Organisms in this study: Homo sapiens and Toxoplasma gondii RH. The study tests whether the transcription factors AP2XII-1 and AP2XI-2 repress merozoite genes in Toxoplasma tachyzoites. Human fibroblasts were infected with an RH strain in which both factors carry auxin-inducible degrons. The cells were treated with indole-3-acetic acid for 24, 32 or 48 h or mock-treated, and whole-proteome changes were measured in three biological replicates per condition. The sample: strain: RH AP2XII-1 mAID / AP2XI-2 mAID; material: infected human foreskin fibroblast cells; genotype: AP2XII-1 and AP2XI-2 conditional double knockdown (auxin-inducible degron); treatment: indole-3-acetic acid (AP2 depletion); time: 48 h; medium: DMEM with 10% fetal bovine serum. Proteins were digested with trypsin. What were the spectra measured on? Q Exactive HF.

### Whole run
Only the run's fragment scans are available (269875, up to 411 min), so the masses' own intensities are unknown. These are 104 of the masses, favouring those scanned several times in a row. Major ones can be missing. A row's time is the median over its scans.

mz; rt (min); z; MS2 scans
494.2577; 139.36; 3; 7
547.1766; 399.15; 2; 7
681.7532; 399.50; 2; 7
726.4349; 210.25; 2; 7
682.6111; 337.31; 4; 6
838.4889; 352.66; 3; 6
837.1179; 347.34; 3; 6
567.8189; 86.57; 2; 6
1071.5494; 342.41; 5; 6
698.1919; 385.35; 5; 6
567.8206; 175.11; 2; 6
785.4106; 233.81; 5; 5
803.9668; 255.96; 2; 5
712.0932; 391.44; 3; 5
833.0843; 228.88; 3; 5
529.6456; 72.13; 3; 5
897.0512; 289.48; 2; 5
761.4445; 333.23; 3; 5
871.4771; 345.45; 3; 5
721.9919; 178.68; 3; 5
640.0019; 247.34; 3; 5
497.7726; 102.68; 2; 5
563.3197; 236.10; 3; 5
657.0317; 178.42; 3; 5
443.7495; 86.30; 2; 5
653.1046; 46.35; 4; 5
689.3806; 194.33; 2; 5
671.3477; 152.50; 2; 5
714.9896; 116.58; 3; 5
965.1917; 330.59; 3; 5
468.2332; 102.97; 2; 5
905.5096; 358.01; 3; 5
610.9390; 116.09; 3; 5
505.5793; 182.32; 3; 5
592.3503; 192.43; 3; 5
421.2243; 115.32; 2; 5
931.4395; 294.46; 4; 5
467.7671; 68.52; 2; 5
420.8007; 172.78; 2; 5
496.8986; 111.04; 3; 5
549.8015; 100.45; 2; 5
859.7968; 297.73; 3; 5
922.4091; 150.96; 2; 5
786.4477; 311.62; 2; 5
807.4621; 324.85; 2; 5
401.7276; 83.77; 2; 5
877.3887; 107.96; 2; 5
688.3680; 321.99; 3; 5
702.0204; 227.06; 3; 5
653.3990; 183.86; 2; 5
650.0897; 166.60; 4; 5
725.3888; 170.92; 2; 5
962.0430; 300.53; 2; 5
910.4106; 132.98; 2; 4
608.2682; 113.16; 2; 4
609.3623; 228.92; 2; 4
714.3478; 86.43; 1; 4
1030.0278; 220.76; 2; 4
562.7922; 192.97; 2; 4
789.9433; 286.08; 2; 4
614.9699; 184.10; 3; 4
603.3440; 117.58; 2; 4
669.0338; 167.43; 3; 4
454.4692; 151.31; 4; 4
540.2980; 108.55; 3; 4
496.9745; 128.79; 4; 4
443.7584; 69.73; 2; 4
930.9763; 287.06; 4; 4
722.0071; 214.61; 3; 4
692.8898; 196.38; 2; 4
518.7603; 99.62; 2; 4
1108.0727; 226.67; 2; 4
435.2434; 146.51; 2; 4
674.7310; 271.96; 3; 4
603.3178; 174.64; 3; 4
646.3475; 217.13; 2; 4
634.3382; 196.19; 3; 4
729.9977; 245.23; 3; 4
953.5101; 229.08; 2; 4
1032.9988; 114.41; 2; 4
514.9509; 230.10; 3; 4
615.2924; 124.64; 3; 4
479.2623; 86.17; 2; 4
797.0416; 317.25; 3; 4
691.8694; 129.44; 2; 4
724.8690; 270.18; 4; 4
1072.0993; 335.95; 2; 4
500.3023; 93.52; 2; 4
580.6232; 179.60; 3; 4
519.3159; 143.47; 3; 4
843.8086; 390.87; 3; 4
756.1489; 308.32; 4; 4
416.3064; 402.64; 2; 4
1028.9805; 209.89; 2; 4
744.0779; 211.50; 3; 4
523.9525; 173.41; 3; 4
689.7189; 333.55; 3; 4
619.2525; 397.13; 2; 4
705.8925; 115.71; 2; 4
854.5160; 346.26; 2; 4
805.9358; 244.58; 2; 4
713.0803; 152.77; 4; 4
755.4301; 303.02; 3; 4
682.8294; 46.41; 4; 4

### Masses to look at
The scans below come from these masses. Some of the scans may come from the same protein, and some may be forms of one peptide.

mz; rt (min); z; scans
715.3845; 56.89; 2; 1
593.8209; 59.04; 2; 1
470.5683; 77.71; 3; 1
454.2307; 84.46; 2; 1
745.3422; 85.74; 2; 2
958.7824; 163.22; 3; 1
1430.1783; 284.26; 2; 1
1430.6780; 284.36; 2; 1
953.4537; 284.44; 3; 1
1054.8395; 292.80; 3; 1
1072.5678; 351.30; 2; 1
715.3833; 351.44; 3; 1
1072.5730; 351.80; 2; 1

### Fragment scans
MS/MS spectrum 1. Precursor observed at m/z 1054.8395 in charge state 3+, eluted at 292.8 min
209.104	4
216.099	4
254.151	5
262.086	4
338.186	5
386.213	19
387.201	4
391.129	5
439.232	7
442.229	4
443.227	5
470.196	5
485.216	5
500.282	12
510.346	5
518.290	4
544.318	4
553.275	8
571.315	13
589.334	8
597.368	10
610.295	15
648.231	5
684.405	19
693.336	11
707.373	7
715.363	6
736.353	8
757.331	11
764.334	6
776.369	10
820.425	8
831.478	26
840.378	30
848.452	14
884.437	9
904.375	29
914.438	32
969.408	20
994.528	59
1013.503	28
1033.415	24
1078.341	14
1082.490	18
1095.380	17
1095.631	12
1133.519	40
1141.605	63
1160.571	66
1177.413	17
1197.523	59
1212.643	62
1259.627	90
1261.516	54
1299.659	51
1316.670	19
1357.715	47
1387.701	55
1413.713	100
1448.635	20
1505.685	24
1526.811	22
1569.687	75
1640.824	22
Ions assigned:
338.186,y2+
439.232,y3+
553.275,y4+
610.295,y5+
757.331,y6+
904.375,y7+
1033.415,y8+
1261.516,y10+
589.334,b6+
693.336,y6-CH4SO+
969.408,y8-CH4SO+
1082.490,y9-CH4SO+
1197.523,y10-CH4SO+
1569.687,y14-CH4SO+
254.151,b3-H2O+
571.315,b6-H2O+
684.405,b7-H2O+
Plausible peptides:
  ASLFGLLSGGTGQGLGIGESVDLEM(ox)M(ox)GNTYR (confidence 0.90)

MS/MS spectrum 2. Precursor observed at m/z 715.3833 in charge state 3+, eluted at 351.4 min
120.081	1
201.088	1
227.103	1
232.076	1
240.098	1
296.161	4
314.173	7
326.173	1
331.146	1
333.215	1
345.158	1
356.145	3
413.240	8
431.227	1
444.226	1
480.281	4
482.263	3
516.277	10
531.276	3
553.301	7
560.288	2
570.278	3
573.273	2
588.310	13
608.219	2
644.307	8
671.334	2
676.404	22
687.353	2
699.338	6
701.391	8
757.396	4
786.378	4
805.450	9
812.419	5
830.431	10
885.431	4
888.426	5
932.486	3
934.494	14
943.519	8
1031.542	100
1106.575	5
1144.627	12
Ions assigned:
333.215,y3+
480.281,y4+
676.404,y6+
805.450,y7+
934.494,y8+
1031.542,y9+
516.277,y9++
1144.627,y10+
201.088,b2+
314.173,b3+
413.240,b4+
573.273,b5+
644.307,b6+
757.396,b7+
296.161,b3-H2O+
227.103,int(PE)
232.076,int(C(cam)A)
326.173,int(EPV)
331.146,int(VC(cam)A)
345.158,int(C(cam)AI)
356.145,int(PEE)
699.338,int(PEEPVF)
120.081,imm(F)
Plausible peptides:
  (ac)-ASLVC(cam)AISGVIPEEPVFSVK (confidence 0.99)

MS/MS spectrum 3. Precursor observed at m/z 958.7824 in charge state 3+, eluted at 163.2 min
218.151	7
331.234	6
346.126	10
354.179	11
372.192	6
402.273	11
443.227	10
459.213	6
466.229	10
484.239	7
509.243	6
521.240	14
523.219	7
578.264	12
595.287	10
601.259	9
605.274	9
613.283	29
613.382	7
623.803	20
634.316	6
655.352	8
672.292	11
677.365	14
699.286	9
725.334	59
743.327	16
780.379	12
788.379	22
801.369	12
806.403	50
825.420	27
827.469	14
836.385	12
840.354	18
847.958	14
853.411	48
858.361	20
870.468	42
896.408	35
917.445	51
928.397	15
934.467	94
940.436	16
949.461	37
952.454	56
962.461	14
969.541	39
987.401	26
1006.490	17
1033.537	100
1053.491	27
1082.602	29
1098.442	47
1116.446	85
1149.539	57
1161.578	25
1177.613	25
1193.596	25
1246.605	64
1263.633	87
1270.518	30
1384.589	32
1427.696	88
Ions assigned:
218.151,y2+
331.234,y3+
402.273,y4+
677.365,y6+
806.403,y7+
934.467,y8+
1033.537,y9+
372.192,b5+
443.227,b6+
672.292,b9+
743.327,b10+
858.361,b11+
987.401,b12+
1116.446,b13+
1270.518,b15+
870.468,y8-CH4SO+
917.445,y8-NH3+
969.541,y9-CH4SO+
354.179,b5-H2O+
840.354,b11-H2O+
1098.442,b13-H2O+
346.126,int(SEE)
484.239,int(PGLSE)
613.283,int(PGLSEE)
Plausible peptides:
  AAASAAGGDADEEPGLSEELVQEM(ox)QALAK (confidence 0.99)
Looks chimeric with: VTQSAYAQIVQFGMNEK, 2+, precursor 957.47. Ions: y4+ 521.240, y5+ 578.264, y6+ 725.334, y8+ 952.454, y10+ 1193.596, y12+ 1427.696

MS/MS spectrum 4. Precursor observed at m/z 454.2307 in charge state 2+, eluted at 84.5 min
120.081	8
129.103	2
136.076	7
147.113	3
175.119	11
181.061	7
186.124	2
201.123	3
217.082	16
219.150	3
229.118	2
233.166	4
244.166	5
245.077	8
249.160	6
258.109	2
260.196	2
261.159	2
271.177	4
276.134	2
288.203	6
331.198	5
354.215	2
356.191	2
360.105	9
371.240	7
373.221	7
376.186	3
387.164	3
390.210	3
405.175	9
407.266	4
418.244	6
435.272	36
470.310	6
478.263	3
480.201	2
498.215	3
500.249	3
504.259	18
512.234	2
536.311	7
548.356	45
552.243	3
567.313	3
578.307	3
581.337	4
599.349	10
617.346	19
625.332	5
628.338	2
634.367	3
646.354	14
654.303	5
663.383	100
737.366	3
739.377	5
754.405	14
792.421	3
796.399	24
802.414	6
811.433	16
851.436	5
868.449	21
Ions assigned:
175.119,y1+
288.203,y2+
435.272,y3+
548.356,y4+
663.383,y5+
792.421,y6+
245.077,b2+
360.105,b3+
271.177,y2-NH3+
418.244,y3-NH3+
646.354,y5-NH3+
217.082,a2+
201.123,int(DI-CO)
229.118,int(DI)
233.166,int(IF-CO)
261.159,int(IF)
376.186,int(DIF)
120.081,imm(F)
Plausible peptides:
  DEDIFLR (confidence 0.99)
Looks chimeric with: YINVNHLMPTR, 3+, precursor 453.24. Ions: y3+ 373.221, y4+ 504.259, y5+ 617.346, y6+ 754.405, y7+ 868.449

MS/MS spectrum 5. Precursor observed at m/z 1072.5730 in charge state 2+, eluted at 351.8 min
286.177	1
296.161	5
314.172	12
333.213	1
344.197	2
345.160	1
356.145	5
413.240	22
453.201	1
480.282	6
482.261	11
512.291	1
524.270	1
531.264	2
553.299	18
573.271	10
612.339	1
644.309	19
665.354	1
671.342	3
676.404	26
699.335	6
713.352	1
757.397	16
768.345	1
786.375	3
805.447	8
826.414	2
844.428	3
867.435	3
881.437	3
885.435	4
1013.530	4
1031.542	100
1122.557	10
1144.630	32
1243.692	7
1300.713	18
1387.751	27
Same neutral mass as scan 2, in a different charge state and at about the same time. The peaks in common include scan 2's b6+, b7+, y3+, y4+, y6+, y7+, y9+ and y10+.
Ions assigned:
333.213,y3+
480.282,y4+
676.404,y6+
805.447,y7+
1031.542,y9+
1144.630,y10+
1243.692,y11+
1300.713,y12+
1387.751,y13+
314.172,b3+
413.240,b4+
573.271,b5+
644.309,b6+
757.397,b7+
844.428,b8+
1013.530,y9-H2O+
296.161,b3-H2O+
826.414,b8-H2O+
286.177,a3+
344.197,int(PVF)
345.160,int(C(cam)AI)
356.145,int(PEE)
453.201,int(PEEP)
699.335,int(PEEPVF)
Plausible peptides:
  (ac)-ASLVC(cam)AISGVIPEEPVFSVK (confidence 0.99)

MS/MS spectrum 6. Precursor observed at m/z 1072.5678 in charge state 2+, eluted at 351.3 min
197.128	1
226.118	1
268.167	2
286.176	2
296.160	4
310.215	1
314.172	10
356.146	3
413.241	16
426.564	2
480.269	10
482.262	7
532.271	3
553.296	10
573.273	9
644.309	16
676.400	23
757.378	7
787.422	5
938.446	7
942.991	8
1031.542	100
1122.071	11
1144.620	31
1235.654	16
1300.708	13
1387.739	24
Same neutral mass as scan 2, at another charge and at about the same time. Shared peaks include scan 2's b3+, b4+, b5+, b6+, b7+, y6+, y9+ and y10+.
Ions assigned:
676.400,y6+
1031.542,y9+
1144.620,y10+
1300.708,y12+
1387.739,y13+
314.172,b3+
413.241,b4+
573.273,b5+
644.309,b6+
757.378,b7+
787.422,y7-H2O+
296.160,b3-H2O+
286.176,a3+
197.128,int(PV)
356.146,int(PEE)
Plausible peptides:
  (ac)-ASLVC(cam)AISGVIPEEPVFSVK (confidence 0.90)

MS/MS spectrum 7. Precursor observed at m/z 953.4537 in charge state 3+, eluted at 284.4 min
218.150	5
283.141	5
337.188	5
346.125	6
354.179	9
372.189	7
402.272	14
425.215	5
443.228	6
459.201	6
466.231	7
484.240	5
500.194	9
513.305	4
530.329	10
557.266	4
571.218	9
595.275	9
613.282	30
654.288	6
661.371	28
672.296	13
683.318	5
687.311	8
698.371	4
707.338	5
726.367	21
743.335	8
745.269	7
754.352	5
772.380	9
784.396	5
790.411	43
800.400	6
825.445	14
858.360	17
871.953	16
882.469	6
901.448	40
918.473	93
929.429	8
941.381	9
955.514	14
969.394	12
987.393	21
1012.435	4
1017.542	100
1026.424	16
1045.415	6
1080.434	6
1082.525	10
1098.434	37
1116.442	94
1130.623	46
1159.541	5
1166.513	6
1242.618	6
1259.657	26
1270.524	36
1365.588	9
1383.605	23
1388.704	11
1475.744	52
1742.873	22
Against scan 3, the neutral mass is about 15.99 Da lighter. Shared peaks include that scan's b9+, b10+, b11+, b12+, b13+, b15+, y2+ and y4+. Moved by the same mass: that scan's y6+ to 661.371, y7+ to 790.411, y8+ to 918.473, y9+ to 1017.542.
Ions assigned:
218.150,y2+
402.272,y4+
530.329,y5+
661.371,y6+
790.411,y7+
918.473,y8+
1017.542,y9+
1130.623,y10+
1259.657,y11+
1388.704,y12+
1475.744,y13+
871.953,y16++
372.189,b5+
443.228,b6+
557.266,b8+
672.296,b9+
743.335,b10+
858.360,b11+
987.393,b12+
1116.442,b13+
1270.524,b15+
1383.605,b16+
513.305,y5-NH3+
901.448,y8-NH3+
283.141,b4-H2O+
354.179,b5-H2O+
425.215,b6-H2O+
654.288,b9-H2O+
969.394,b12-H2O+
1098.434,b13-H2O+
1365.588,b16-H2O+
346.125,int(SEE)
484.240,int(PGLSE)
613.282,int(PGLSEE)
Plausible peptides:
  AAASAAGGDADEEPGLSEELVQEMQALAK (confidence 0.99)

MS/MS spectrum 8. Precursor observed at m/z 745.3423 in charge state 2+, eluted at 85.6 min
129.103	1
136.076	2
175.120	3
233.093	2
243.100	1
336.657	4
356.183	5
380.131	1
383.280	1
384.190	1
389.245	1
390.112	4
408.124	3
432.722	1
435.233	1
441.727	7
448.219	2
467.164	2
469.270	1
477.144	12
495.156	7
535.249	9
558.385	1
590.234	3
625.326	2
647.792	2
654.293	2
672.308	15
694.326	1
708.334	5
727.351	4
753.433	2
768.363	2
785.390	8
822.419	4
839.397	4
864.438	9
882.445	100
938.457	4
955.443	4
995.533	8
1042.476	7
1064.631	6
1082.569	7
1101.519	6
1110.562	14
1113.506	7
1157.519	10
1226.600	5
Ions assigned:
175.120,y1+
448.219,y4+
535.249,y5+
672.308,y6+
336.657,y6++
785.390,y7+
882.445,y8+
441.727,y8++
995.533,y9+
1082.569,y10+
408.124,b3+
495.156,b4+
955.443,b8+
1042.476,b9+
654.293,y6-H2O+
768.363,y7-NH3+
384.190,y7-H2O++
864.438,y8-H2O+
432.722,y8-H2O++
390.112,b3-H2O+
477.144,b4-H2O+
590.234,b5-H2O+
380.131,a3+
467.164,a4+
136.076,imm(Y)
Plausible peptides:
  C(pyrocam)TYSLPLHSSADR (confidence 0.70)
  another sequence or form (confidence 0.30)

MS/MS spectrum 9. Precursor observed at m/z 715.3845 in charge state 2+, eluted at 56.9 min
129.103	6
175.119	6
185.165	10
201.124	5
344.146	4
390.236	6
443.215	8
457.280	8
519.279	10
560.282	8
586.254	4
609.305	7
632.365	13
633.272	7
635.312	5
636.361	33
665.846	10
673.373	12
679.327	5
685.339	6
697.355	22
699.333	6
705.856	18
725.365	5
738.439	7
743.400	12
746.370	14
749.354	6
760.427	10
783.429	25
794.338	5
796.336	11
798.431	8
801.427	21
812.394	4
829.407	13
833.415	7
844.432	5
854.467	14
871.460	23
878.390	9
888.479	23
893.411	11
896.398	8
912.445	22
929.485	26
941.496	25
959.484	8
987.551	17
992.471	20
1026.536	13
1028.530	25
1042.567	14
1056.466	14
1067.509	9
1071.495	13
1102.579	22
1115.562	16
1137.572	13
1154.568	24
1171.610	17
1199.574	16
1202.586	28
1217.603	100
Ions assigned:
390.236,y3+
519.279,y4+
632.365,y5+
760.427,y6+
888.479,y7+
987.551,y8+
1102.579,y9+
1217.603,y10+
609.305,y10++
665.846,y11++
443.215,b4+
129.103,y1-H2O+
743.400,y6-NH3+
871.460,y7-NH3+
185.165,a2+
344.146,int(IDD)
Plausible peptides:
  VIDDVQQLEKDK (confidence 0.99)

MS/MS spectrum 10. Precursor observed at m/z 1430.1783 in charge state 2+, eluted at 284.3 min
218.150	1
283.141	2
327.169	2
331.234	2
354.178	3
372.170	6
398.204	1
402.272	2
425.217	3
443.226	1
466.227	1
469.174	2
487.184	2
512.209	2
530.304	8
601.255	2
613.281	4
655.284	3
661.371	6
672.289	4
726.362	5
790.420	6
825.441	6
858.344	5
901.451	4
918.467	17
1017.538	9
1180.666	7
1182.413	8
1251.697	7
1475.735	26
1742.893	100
Ions assigned:
218.150,y2+
331.234,y3+
402.272,y4+
661.371,y6+
790.420,y7+
918.467,y8+
1017.538,y9+
1475.735,y13+
1742.893,y16+
443.226,b6+
672.289,b9+
858.344,b11+
901.451,y8-NH3+
283.141,b4-H2O+
354.178,b5-H2O+
425.217,b6-H2O+
613.281,int(PGLSEE)
Plausible peptides:
  AAASAAGGDADEEPGLSEELVQEMQALAK isolated at M+1 (confidence 0.90)

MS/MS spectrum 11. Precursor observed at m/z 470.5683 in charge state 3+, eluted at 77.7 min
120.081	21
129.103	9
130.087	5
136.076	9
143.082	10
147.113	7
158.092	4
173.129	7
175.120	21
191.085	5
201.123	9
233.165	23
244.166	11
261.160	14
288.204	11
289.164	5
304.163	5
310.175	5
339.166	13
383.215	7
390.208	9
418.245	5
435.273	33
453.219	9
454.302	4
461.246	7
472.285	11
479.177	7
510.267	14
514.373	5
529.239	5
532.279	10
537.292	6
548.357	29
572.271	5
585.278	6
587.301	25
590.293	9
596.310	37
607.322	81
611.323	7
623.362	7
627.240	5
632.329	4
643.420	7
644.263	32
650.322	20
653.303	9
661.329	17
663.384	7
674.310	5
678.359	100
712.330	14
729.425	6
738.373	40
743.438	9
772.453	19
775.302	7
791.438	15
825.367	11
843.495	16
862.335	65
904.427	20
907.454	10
Compared with scan 4, the neutral mass is about 502.24 Da heavier. Shared peaks include that scan's y1+, y2+, y3+, y4+ and y5+. Shifted by that mass: scan 4's b3+ to 862.335 (b7+ here).
Ions assigned:
175.120,y1+
288.204,y2+
435.273,y3+
548.357,y4+
663.384,y5+
907.454,y7+
532.279,y8++
596.310,y9++
862.335,b7+
158.092,y1-NH3+
418.245,y3-NH3+
587.301,y9-H2O++
191.085,a2+
529.239,int(QRDE)
120.081,imm(F)
Plausible peptides:
  SMQRDEDIFLR (confidence 0.99)
Looks chimeric with: FLAPSTFR, 2+, precursor 469.76. Ions: b2+ 261.160, y4+ 510.267, y5+ 607.322, y6+ 678.359, y7+ 791.438

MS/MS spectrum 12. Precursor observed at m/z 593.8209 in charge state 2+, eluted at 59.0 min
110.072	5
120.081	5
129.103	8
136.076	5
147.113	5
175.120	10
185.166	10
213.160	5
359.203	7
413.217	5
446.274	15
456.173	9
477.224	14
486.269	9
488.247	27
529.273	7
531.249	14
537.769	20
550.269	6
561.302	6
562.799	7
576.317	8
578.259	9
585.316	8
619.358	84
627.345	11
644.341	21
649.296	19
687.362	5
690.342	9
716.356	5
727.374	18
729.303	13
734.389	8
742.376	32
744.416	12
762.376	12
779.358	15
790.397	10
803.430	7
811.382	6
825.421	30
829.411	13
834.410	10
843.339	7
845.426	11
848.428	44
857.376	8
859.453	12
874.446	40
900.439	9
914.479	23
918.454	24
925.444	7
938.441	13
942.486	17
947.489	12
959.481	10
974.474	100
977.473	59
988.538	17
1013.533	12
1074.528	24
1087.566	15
Against scan 9, this peptide measures about 243.13 Da lighter. Shifted by that mass: scan 9's y3+ to 147.113 (y1+ here), y9+ to 859.453 (y7+ here), y10+ to 974.474 (y8+ here).
Ions assigned:
147.113,y1+
859.453,y7+
974.474,y8+
1087.566,y9+
213.160,b2+
129.103,y1-H2O+
627.345,y5-H2O+
185.166,a2+
Plausible peptides:
  VIDDVQQLEK (confidence 0.99)

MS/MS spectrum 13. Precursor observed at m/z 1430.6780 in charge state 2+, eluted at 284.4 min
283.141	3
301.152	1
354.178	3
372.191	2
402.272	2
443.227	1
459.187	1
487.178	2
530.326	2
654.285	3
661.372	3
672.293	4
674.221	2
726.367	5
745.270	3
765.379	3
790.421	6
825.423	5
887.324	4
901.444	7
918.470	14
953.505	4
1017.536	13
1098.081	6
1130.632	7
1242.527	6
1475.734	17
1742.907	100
Ions assigned:
402.272,y4+
530.326,y5+
661.372,y6+
790.421,y7+
918.470,y8+
1017.536,y9+
1130.632,y10+
1475.734,y13+
1742.907,y16+
301.152,b4+
372.191,b5+
443.227,b6+
672.293,b9+
901.444,y8-NH3+
283.141,b4-H2O+
354.178,b5-H2O+
654.285,b9-H2O+
Plausible peptides:
  AAASAAGGDADEEPGLSEELVQEMQALAK isolated at M+2 (confidence 0.90)

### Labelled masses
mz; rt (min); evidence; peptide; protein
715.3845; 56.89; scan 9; VIDDVQQLEKDK; GRA1
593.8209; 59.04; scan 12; VIDDVQQLEK; GRA1
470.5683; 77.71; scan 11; SMQRDEDIFLR; GRA1
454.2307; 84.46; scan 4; DEDIFLR; GRA1
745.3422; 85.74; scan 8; C(pyrocam)TYSLPLHSSADR (uncertain); Pre-mRNA-processing factor 19 (B9PV36), if the peptide is right
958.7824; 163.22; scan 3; AAASAAGGDADEEPGLSEELVQEM(ox)QALAK; Pre-mRNA-processing factor 19 (B9PV36)
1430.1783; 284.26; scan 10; AAASAAGGDADEEPGLSEELVQEMQALAK isolated at M+1; Pre-mRNA-processing factor 19 (B9PV36)
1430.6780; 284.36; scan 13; AAASAAGGDADEEPGLSEELVQEMQALAK isolated at M+2; Pre-mRNA-processing factor 19 (B9PV36)
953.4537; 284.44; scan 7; AAASAAGGDADEEPGLSEELVQEMQALAK; Pre-mRNA-processing factor 19 (B9PV36)
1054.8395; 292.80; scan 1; ASLFGLLSGGTGQGLGIGESVDLEM(ox)M(ox)GNTYR; GRA1
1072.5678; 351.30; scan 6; (ac)-ASLVC(cam)AISGVIPEEPVFSVK; Pre-mRNA-processing factor 19 (B9PV36)
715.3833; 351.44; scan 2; (ac)-ASLVC(cam)AISGVIPEEPVFSVK; Pre-mRNA-processing factor 19 (B9PV36)
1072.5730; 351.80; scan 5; (ac)-ASLVC(cam)AISGVIPEEPVFSVK; Pre-mRNA-processing factor 19 (B9PV36)

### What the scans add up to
- Scans 1, 4, 9, 11 and 12: 5 peptides of Dense granule protein 1 (GRA1, P13403, Toxoplasma gondii). These scans cover residues 39-69, 108-118 and 164-175 of its 190 residues.
- Scans 2, 3, 5, 6, 7, 10 and 13: 2 peptides of Pre-mRNA-processing factor 19 (BN1205_011390, B9PV36, Toxoplasma gondii). These scans cover residues 2-21 and 146-174 of its 515 residues. Scan 8 may belong here too.